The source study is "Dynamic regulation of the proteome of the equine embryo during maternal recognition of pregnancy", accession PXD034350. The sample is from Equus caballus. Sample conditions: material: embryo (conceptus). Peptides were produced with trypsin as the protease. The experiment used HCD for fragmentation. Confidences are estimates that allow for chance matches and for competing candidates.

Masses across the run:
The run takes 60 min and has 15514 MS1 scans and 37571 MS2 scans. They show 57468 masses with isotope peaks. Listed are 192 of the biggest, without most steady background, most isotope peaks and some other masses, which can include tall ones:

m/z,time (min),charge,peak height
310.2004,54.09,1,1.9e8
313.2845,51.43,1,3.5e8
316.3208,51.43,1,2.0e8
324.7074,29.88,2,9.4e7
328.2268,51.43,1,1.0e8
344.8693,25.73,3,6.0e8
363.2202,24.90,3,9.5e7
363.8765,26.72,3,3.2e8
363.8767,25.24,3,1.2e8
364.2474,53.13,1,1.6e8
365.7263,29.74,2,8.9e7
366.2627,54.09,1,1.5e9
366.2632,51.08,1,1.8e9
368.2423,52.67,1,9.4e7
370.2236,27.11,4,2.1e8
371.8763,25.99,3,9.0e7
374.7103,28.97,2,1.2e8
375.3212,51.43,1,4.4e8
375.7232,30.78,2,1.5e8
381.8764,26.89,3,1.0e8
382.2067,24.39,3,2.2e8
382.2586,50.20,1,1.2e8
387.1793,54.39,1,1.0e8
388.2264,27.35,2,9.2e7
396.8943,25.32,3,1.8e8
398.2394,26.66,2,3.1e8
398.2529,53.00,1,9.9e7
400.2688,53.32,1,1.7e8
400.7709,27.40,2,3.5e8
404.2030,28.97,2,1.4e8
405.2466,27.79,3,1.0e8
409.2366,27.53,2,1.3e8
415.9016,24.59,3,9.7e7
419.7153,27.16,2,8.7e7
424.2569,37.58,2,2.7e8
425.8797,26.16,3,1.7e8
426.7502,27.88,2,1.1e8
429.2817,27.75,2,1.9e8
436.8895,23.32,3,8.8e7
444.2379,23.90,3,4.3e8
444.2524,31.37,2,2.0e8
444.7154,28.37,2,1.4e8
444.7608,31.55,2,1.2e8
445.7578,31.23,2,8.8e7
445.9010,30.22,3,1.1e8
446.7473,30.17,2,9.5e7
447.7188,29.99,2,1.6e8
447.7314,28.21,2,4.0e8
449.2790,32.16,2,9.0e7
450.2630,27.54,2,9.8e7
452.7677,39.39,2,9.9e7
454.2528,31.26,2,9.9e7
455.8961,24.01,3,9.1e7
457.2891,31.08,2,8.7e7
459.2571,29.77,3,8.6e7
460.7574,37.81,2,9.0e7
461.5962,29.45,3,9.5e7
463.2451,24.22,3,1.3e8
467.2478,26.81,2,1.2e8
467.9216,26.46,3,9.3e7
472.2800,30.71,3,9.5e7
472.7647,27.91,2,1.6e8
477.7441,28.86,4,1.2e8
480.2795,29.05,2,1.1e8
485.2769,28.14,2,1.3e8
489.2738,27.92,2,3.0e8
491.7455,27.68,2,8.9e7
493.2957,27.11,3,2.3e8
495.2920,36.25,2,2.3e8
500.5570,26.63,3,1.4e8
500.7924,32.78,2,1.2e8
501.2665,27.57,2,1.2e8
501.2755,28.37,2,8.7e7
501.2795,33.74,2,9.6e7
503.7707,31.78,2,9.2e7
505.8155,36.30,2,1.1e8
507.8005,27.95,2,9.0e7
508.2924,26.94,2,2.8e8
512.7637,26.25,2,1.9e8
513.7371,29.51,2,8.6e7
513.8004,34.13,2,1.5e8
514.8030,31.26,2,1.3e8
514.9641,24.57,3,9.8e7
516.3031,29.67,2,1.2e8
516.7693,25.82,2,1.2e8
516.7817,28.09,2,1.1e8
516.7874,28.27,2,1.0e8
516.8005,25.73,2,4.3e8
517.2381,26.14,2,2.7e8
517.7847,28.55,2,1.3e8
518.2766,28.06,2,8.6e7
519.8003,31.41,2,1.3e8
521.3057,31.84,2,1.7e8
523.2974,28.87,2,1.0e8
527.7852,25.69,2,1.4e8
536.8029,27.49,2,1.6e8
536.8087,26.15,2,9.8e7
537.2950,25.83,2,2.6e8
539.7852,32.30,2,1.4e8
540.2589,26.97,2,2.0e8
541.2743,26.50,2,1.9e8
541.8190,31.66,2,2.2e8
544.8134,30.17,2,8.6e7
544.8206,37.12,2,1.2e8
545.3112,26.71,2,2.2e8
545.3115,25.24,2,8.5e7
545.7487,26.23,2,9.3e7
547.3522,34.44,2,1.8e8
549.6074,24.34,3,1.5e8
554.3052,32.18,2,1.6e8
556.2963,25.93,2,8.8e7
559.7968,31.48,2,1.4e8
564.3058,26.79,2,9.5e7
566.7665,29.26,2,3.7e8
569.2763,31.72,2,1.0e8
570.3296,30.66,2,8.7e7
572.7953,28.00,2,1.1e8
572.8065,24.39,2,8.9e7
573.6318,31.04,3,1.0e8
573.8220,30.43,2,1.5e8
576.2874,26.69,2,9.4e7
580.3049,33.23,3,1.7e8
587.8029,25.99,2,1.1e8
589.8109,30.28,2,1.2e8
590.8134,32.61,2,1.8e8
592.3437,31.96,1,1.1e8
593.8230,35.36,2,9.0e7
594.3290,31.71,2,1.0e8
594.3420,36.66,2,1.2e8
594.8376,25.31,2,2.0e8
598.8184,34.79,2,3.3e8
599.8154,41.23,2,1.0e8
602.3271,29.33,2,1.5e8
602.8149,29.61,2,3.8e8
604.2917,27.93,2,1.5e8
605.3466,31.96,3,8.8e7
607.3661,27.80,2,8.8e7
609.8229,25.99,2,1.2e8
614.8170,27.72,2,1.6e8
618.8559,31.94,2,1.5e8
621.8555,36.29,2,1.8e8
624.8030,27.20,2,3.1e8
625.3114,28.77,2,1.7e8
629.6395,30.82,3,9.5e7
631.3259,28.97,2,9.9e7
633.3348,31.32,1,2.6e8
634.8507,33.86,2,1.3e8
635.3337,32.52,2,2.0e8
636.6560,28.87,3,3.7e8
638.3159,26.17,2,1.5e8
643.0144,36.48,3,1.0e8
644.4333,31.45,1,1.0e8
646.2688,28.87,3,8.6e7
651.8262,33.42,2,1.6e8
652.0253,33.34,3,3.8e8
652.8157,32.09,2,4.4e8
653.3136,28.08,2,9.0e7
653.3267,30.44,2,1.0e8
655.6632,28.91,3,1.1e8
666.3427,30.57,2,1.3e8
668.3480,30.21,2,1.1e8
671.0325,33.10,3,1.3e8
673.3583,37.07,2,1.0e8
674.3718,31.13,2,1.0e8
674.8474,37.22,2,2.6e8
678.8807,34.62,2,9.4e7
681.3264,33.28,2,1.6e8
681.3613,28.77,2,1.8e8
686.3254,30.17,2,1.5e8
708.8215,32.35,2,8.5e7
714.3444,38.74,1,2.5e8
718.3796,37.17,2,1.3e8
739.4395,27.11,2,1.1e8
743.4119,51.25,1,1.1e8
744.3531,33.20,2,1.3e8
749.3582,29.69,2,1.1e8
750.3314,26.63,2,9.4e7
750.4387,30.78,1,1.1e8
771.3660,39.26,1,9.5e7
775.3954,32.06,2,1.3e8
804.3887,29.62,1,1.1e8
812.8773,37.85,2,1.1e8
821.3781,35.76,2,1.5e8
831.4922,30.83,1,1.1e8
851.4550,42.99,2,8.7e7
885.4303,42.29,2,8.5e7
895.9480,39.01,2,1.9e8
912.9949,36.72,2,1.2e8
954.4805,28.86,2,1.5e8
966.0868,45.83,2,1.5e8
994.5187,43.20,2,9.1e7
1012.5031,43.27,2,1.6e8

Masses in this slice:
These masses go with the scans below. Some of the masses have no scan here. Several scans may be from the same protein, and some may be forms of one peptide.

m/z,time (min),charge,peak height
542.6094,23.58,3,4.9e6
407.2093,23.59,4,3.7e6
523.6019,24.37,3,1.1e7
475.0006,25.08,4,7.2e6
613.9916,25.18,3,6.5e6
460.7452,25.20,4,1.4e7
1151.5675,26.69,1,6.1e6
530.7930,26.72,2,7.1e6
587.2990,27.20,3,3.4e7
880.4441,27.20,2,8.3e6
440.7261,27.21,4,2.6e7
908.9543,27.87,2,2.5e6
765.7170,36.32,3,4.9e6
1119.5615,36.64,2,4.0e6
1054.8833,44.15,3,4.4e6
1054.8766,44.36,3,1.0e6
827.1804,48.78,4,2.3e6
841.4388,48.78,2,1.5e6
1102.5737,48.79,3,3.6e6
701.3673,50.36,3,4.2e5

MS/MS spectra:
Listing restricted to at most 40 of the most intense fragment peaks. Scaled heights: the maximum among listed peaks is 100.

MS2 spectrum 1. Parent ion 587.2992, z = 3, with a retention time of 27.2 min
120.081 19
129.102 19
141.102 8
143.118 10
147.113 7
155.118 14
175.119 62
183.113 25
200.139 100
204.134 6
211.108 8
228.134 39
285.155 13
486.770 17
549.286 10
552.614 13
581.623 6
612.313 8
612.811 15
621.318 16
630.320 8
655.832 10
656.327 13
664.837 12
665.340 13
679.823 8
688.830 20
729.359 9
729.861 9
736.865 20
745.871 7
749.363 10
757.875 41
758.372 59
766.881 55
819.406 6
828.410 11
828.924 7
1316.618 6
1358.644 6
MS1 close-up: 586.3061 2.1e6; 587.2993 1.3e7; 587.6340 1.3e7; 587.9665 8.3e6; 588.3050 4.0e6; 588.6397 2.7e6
Peaks accounted for:
mz,ion
200.139,a2
175.119,y1
758.372,y13-NH3^2+
766.881,y13^2+
757.875,y13-H2O^2+
228.134,b2
120.081,immonium F
486.770,y7^2+
621.318,y10^2+
612.811,y10-NH3^2+
656.327,y11-NH3^2+
285.155,b3
665.340,y11^2+ isotope
664.837,y11^2+
655.832,y11-H2O^2+
549.286,y14^3+
729.861,y12-NH3^2+
729.359,y12-H2O^2+
211.108,b2-NH3
612.313,y10-H2O^2+
581.623,precursor-NH3^3+
Matches: {"NLGFSPGDREENIRR": 0.90}

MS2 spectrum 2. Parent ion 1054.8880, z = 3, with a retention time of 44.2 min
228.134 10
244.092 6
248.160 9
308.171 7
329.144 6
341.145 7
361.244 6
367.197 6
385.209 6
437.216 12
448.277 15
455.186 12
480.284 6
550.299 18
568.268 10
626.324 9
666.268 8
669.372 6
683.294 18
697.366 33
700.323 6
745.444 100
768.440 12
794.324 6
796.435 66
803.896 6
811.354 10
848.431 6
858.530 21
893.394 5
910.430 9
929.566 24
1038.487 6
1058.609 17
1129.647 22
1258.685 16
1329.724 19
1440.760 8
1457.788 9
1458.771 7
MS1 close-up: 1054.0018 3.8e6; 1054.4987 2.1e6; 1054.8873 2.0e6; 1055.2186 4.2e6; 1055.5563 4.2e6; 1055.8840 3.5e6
Peaks accounted for:
mz,ion
745.444,y7
796.435,b7
697.366,b6
929.566,y9
1129.647,y11
858.530,y8
1329.724,y13
550.299,b5
1058.609,y10
1258.685,y12
448.277,y4
768.440,a7
437.216,b4
455.186,int(PENN)
568.268,int(PENNL)
228.134,int(NL)
248.160,y2
1457.788,y14
1440.760,y14-NH3
341.145,int(PEN)
308.171,b3
803.896,b14^2+
669.372,a6
244.092,int(EN)
385.209,int(AEAL)
361.244,y3
329.144,int(QAE)
Matches: {"GIHELFVPENNLDQVQAEAEALPSLSITK": 0.90}

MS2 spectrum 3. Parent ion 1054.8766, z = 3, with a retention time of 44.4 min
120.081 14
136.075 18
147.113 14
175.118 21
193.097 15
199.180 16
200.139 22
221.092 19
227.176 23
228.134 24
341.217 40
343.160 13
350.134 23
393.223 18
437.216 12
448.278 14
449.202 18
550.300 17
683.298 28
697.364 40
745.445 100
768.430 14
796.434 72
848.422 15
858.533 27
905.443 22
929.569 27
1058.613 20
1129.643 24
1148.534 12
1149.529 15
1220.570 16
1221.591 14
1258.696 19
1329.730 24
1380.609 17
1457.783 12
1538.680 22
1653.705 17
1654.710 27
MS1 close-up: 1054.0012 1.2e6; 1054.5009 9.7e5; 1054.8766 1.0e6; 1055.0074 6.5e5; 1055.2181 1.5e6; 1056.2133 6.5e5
The same precursor as scan 2 and at about the same time. The peaks in common include scan 2's y7, y8, y9, y10, y11, y12, y13 and y14.
Peaks accounted for:
mz,ion
745.445,y7
796.434,b7
697.364,b6
683.298,int(PENNLD)
858.533,y8
929.569,y9
1329.730,y13
228.134,int(NL)
1129.643,y11
200.139,int(NL-CO)
1058.613,y10
1258.696,y12
550.300,b5
120.081,immonium F
147.113,y1
448.278,y4
343.160,int(NLD)
437.216,b4
1457.783,y14
Matches: {"GIHELFVPENNLDQVQAEAEALPSLSITK": 0.99}

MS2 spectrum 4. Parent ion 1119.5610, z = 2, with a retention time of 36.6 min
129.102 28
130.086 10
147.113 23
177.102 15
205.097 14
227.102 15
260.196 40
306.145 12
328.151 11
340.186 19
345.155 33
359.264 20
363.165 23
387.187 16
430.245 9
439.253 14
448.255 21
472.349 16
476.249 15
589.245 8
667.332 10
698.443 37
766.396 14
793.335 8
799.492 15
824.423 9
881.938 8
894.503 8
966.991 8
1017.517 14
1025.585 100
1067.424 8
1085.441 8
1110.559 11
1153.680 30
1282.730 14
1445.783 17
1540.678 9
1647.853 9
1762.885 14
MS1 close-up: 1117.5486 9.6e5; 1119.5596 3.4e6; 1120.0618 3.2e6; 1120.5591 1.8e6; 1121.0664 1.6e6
Peaks accounted for:
mz,ion
1025.585,y9
260.196,y2
698.443,y6
345.155,b4-H2O
1153.680,y10
129.102,y1-H2O
363.165,b4
147.113,y1
448.255,a5
359.264,y3
340.186,int(PEL)
1445.783,y12
472.349,y4
387.187,int(TGID)
476.249,b5
227.102,int(PE)
799.492,y7
177.102,a2
205.097,b2
439.253,int(PELV)
1762.885,y15
1282.730,y11
1017.517,y18^2+
306.145,b3
328.151,int(PET)
1110.559,precursor-H2O^2+
667.332,int(PETPEL)
130.086,y1-NH3
824.423,y14^2+
1540.678,b14
1647.853,y14
881.938,y15^2+
1085.441,b10
793.335,b8
966.991,y17^2+
1067.424,b10-H2O
Matches: {"GFTGIDSDYEKPETPELVLK": 0.99}

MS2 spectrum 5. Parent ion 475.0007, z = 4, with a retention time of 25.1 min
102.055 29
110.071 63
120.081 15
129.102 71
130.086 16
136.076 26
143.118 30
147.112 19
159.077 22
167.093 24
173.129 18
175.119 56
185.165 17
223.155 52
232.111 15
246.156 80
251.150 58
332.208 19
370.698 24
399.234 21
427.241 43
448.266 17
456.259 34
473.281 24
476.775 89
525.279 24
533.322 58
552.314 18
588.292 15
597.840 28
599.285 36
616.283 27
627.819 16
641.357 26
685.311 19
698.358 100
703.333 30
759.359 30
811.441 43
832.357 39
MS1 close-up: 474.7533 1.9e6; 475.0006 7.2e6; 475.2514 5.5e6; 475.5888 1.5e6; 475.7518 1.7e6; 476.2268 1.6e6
Peaks accounted for:
mz,ion
476.775,y8^2+
110.071,immonium H
533.322,y9^2+
175.119,y1
427.241,y7^2+
832.357,b7
456.259,b4
703.333,b6
102.055,immonium E
597.840,y10^2+
616.283,b5
641.357,y11^2+
370.698,y6^2+
399.234,b3
685.311,b6-H2O
130.086,y3^3+
588.292,a5
Matches: {"RLEGC[Carbamidomethyl]SEIVLTH[Carbamidomethyl]GGRR": 0.70}

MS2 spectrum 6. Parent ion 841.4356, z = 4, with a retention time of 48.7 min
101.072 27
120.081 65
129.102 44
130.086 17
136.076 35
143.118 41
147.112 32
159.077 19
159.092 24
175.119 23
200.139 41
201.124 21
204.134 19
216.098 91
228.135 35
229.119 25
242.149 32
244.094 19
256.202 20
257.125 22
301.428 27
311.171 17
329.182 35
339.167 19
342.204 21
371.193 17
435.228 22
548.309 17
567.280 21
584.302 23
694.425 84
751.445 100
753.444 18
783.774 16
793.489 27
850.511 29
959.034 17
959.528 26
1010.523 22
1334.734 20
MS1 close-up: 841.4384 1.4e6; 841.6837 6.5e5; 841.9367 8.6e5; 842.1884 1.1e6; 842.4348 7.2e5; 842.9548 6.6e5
Peaks accounted for:
mz,ion
751.445,y6
216.098,b2
129.102,y1-H2O
329.182,b3
147.112,y1
850.511,y7
101.072,immonium Q
959.528,y16^2+ isotope
584.302,b6-H2O
342.204,int(VEL)
1334.734,y11
130.086,y1-NH3
959.034,y16^2+
311.171,b3-H2O
371.193,int(LQE)
Matches: {"TNLSSVDDC[Carbamidomethyl]VQQVVELLQEQNIVPH[Carbamidomethyl]TVIK": 0.25, "TNLSSVDDC[Carbamidomethyl]VQQVVELLQE[Carbamidomethyl]QNIVPHTVIK": 0.10}
The peaks do not settle the modification site.

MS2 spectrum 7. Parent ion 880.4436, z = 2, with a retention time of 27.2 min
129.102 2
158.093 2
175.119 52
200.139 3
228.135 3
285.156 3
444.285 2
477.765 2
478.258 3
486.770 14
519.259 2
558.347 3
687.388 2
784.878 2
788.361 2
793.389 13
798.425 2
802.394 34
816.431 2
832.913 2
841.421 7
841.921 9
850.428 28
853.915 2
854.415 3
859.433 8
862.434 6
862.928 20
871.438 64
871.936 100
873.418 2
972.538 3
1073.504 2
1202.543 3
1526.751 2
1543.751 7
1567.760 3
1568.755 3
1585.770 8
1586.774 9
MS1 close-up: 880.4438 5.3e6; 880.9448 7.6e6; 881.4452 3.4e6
The same neutral mass as scan 1, in a different charge state and at about the same time. Shared peaks include scan 1's b2, b3, y1 and y7^2+.
Peaks accounted for:
mz,ion
871.936,precursor-NH3^2+
871.438,precursor-H2O^2+
175.119,y1
486.770,y7^2+
793.389,b14^2+
1586.774,b14 isotope
1585.770,b14
1568.755,b14-NH3
558.347,y4
228.135,b2
478.258,y7-NH3^2+
1567.760,b14-H2O
200.139,a2
972.538,y7
285.156,b3
1202.543,b11
816.431,y6
798.425,y6-H2O
784.878,b14-NH3^2+
788.361,b8
687.388,y5
1073.504,b10
477.765,y7-H2O^2+
158.093,y1-NH3
519.259,b5
Matches: {"NLGFSPGDREENIRR": 0.99}

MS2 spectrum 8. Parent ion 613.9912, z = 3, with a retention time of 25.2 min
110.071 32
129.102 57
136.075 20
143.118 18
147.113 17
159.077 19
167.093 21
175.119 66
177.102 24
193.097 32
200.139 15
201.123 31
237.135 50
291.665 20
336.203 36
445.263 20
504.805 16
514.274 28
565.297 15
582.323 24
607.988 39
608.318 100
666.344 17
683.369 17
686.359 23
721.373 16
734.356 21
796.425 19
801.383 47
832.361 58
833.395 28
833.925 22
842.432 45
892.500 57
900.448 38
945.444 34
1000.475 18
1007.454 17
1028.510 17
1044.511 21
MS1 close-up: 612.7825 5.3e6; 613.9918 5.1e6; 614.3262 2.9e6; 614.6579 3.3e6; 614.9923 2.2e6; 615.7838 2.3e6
Peaks accounted for:
mz,ion
608.318,precursor-NH3^3+
175.119,y1
832.361,b7
842.432,y15^2+
607.988,precursor-H2O^3+
945.444,b8
110.071,immonium H
582.323,y5
833.925,y15-NH3^2+
1044.511,b9
291.665,y5^2+
445.263,y4
666.344,y6-NH3
683.369,y6
721.373,y13^2+
504.805,y9^2+
565.297,y5-NH3
Matches: {"RLEGC[Carbamidomethyl]SEIVLTHGGRR": 0.99}

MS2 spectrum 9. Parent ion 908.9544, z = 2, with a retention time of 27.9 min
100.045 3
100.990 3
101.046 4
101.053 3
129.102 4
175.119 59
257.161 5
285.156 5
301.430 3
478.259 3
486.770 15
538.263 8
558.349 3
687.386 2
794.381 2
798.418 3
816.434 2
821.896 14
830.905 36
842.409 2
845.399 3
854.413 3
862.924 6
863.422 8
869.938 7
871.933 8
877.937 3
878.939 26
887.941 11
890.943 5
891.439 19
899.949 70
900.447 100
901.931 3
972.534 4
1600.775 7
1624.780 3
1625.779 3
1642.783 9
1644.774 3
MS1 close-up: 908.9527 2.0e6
Peaks accounted for:
mz,ion
900.447,precursor-NH3^2+
899.949,precursor-H2O^2+
175.119,y1
486.770,y7^2+
821.896,b14^2+
1642.783,b14
257.161,a2
285.156,b2
972.534,y7
1625.779,b14-NH3
478.259,y7-NH3^2+
558.349,y4
798.418,y6-H2O
1624.780,b14-H2O
816.434,y6
687.386,y5
Matches: {"[Carbamidomethyl]-NLGFSPGDREENIRR": 0.35}

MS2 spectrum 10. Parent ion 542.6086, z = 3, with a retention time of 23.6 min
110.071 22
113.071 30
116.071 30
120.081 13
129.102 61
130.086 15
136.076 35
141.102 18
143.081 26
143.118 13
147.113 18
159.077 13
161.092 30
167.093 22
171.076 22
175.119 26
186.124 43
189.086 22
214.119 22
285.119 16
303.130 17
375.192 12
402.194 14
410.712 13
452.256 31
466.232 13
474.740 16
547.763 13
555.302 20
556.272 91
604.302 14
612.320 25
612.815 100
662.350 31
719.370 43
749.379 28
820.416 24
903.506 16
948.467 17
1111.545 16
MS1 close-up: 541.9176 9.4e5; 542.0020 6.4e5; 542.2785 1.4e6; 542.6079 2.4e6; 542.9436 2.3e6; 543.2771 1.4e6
Peaks accounted for:
mz,ion
612.815,y10^2+
556.272,y9^2+
719.370,y12^2+
186.124,int(NV-CO)
136.076,immonium Y
662.350,y11^2+
161.092,a2
749.379,y6
612.320,y5
820.416,y7
189.086,b2
110.071,immonium H
171.076,b2-H2O
214.119,int(NV)
303.130,b3
948.467,y8
285.119,b3-H2O
474.740,y8^2+
1111.545,y9
604.302,y10-NH3^2+
402.194,b4
410.712,y7^2+
466.232,y8-NH3^2+
547.763,y9-NH3^2+
375.192,y6^2+
Matches: {"STNVIYQAHHVSRN": 0.99}

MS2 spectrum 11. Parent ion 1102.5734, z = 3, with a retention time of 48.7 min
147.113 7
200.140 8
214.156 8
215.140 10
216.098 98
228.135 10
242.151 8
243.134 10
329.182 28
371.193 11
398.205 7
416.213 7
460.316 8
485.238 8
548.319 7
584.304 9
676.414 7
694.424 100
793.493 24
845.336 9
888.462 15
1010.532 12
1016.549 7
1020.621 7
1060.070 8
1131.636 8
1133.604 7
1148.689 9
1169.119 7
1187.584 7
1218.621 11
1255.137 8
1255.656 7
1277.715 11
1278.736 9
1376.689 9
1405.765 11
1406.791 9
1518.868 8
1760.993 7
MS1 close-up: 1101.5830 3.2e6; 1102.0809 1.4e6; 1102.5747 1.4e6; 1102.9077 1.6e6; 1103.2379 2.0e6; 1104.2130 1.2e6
Peaks accounted for:
mz,ion
694.424,y6
216.098,b2
329.182,b3
793.493,y7
1277.715,y11
1405.765,y12
371.193,int(LQE)
215.140,int(EL-CO)
228.135,int(NL)
243.134,int(EL)
584.304,b6-H2O
1148.689,y10
242.151,int(LQ)
1518.868,y13
460.316,y4
200.140,int(NL-CO)
214.156,int(LQ-CO)
485.238,b5-H2O
548.319,int(PHTVI)
416.213,b4
1760.993,y15
147.113,y1
676.414,y6-H2O
1020.621,y9
398.205,b4-H2O
Matches: {"TNLSSVDDC[Carbamidomethyl]VQQVVELLQEQNIVPHTVIK": 0.90}

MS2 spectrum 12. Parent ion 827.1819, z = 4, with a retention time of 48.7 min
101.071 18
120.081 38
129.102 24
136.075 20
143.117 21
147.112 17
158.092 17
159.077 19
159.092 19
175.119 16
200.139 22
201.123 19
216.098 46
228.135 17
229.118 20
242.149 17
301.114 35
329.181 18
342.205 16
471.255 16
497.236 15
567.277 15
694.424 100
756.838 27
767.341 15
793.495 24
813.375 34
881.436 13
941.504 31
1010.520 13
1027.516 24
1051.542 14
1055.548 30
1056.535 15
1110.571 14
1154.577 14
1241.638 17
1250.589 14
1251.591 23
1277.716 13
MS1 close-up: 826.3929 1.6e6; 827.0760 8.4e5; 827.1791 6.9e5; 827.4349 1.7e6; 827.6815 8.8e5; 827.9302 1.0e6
Same neutral mass as scan 11, in a different charge state and at about the same time. Recurring here: scan 11's b2, b3, y1, y6, y7 and y11.
Peaks accounted for:
mz,ion
694.424,y6
216.098,b2
793.495,y7
129.102,y1-H2O
329.181,b3
101.071,immonium Q
147.112,y1
1277.716,y11
Matches: {"TNLSSVDDC[Carbamidomethyl]VQQVVELLQEQNIVPHTVIK": 0.60}

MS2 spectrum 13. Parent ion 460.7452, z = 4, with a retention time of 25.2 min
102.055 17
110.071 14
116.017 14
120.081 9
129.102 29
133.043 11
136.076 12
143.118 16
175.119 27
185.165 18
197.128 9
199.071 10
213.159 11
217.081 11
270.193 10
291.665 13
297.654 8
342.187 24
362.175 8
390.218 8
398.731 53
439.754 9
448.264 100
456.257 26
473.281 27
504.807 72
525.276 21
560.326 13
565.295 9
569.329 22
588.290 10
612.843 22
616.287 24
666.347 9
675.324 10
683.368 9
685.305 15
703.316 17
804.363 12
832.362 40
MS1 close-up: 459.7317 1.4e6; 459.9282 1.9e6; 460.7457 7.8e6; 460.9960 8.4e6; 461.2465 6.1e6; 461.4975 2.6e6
The same neutral mass as scan 8, at another charge and at about the same time. The peaks in common include scan 8's b7, y1, y5^2+, y6 and y9^2+.
Peaks accounted for:
mz,ion
448.264,y8^2+
504.807,y9^2+
398.731,y7^2+
832.362,b7
175.119,y1
456.257,b4
342.187,y6^2+
616.287,b5
612.843,y11^2+
569.329,y10^2+
185.165,int(IV-CO)
102.055,immonium E
703.316,b6
685.305,b6-H2O
110.071,immonium H
291.665,y5^2+
560.326,y10-H2O^2+
804.363,a7
217.081,int(SE)
213.159,int(IV)
133.043,immonium C(cam)
588.290,a5
675.324,a6
199.071,int(SE-H2O)
270.193,b2
439.754,y8-NH3^2+
666.347,y6-NH3
683.368,y6
565.295,y5-NH3
390.218,y7-NH3^2+
Matches: {"RLEGC[Carbamidomethyl]SEIVLTHGGRR": 0.99}

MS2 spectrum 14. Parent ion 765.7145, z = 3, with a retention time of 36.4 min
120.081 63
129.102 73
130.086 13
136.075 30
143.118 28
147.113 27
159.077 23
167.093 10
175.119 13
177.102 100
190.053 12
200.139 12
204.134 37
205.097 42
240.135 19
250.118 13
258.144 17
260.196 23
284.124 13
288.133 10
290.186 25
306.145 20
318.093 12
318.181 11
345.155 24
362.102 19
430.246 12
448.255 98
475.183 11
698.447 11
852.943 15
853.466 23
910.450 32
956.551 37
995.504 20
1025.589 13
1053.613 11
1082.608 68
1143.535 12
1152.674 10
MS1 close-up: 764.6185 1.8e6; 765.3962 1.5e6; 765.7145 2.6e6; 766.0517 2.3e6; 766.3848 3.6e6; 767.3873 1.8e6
Peaks accounted for:
mz,ion
177.102,a2
129.102,y1-H2O
1082.608,y9
120.081,immonium F
205.097,b2
910.450,y15^2+
136.075,immonium Y
147.113,y1
345.155,b4-H2O
159.077,int(TG)
260.196,y2
995.504,y17^2+
306.145,b3
240.135,int(EK-H2O)
258.144,int(EK)
852.943,y14^2+
130.086,y1-NH3
284.124,int(PE[Carbamidomethyl])
318.093,int(DSD)
698.447,y6
288.133,b3-H2O
Matches: {"GFTGIDSDYEKPE[Carbamidomethyl]TPELVLK": 0.20, "GFTGIDSD[Carbamidomethyl]YEKPETPELVLK": 0.05, "GFTGIDSDYE[Carbamidomethyl]KPETPELVLK": 0.05}
The peaks do not settle the modification site.

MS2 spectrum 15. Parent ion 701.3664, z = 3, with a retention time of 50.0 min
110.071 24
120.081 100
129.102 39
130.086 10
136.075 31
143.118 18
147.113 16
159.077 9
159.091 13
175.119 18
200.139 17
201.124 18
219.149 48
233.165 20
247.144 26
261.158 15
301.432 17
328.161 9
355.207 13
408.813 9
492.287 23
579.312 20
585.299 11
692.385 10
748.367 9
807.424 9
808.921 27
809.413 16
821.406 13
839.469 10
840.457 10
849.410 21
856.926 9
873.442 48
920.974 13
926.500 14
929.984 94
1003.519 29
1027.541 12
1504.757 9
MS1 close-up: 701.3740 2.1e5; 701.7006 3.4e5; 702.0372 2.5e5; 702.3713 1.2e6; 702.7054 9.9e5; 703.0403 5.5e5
Peaks accounted for:
mz,ion
120.081,immonium F
129.102,y1-H2O
492.287,y4
579.312,y5
233.165,a2
147.113,y1
261.158,b2
926.500,y8
920.974,y17^2+
1027.541,y9
839.469,y7
692.385,y6
130.086,y1-NH3
1504.757,b14-H2O
Matches: {"LFADAGLIC[Carbamidomethyl]ITSFISPFTK at M+1": 0.90}

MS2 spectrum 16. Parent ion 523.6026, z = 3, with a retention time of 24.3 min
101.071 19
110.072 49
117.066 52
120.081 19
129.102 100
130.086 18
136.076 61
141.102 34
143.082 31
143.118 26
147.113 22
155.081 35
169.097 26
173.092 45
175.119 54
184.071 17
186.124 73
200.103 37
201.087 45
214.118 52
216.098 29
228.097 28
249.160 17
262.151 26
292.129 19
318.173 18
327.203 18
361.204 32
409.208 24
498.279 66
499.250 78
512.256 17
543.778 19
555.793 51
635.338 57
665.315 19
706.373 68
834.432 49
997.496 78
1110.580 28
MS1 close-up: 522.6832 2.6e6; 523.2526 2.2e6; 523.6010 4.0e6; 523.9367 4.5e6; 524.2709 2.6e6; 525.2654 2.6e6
Peaks accounted for:
mz,ion
499.250,y8^2+
997.496,y8
186.124,int(NV-CO)
706.373,y6
498.279,y4
136.076,immonium Y
635.338,y5
175.119,y1
117.066,a1
214.118,int(NV)
555.793,y9^2+
834.432,y7
110.072,immonium H
200.103,int(QA)
216.098,int(TN)
228.097,b2-H2O
1110.580,y9
262.151,y2
409.208,y7-NH3^2+
292.129,int(YQ)
101.071,immonium Q
318.173,y5^2+
327.203,int(NVI)
Matches: {"[Carbamidomethyl]-STNVIYQAHHVSR": 0.70}

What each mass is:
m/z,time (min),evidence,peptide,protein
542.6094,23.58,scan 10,STNVIYQAHHVSRN,PAPSS2
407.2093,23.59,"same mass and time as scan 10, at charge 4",STNVIYQAHHVSRN,PAPSS2
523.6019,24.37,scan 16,[Carbamidomethyl]-STNVIYQAHHVSR (uncertain),"PAPSS2, if the peptide is right"
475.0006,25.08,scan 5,RLEGC[Carbamidomethyl]SEIVLTH[Carbamidomethyl]GGRR (uncertain),"PAPSS2, if the peptide is right"
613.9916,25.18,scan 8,RLEGC[Carbamidomethyl]SEIVLTHGGRR,PAPSS2
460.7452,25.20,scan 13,RLEGC[Carbamidomethyl]SEIVLTHGGRR,PAPSS2
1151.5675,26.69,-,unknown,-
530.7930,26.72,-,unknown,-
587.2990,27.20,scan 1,NLGFSPGDREENIRR,PAPSS2
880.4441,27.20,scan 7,NLGFSPGDREENIRR,PAPSS2
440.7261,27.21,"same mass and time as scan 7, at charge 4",NLGFSPGDREENIRR,PAPSS2
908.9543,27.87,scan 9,[Carbamidomethyl]-NLGFSPGDREENIRR (only a guess),"PAPSS2, if the peptide is right"
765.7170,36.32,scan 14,GFTGIDSDYEKPE[Carbamidomethyl]TPELVLK (only a guess),"PAPSS2, if the peptide is right"
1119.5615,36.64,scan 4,GFTGIDSDYEKPETPELVLK,PAPSS2
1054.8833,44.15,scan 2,GIHELFVPENNLDQVQAEAEALPSLSITK,PAPSS2
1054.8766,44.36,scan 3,GIHELFVPENNLDQVQAEAEALPSLSITK,PAPSS2
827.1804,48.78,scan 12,TNLSSVDDC[Carbamidomethyl]VQQVVELLQEQNIVPHTVIK (uncertain),"PAPSS2, if the peptide is right"
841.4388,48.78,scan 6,TNLSSVDDC[Carbamidomethyl]VQQVVELLQEQNIVPH[Carbamidomethyl]TVIK (only a guess),"PAPSS2, if the peptide is right"
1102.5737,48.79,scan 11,TNLSSVDDC[Carbamidomethyl]VQQVVELLQEQNIVPHTVIK,PAPSS2
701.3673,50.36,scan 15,LFADAGLIC[Carbamidomethyl]ITSFISPFTK at M+1,PAPSS2

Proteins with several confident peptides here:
- Scans 1, 2, 3, 4, 7, 8, 10, 11, 13 and 15: 7 peptides of 3'-phosphoadenosine 5'-phosphosulfate synthase 2 (PAPSS2, A0A3Q2HJZ9). These scans cover residues 15-28, 88-102, 109-127, 174-251 and 314-329 of its 620 residues. Scans 5, 6, 9, 12, 14 and 16 may belong here too.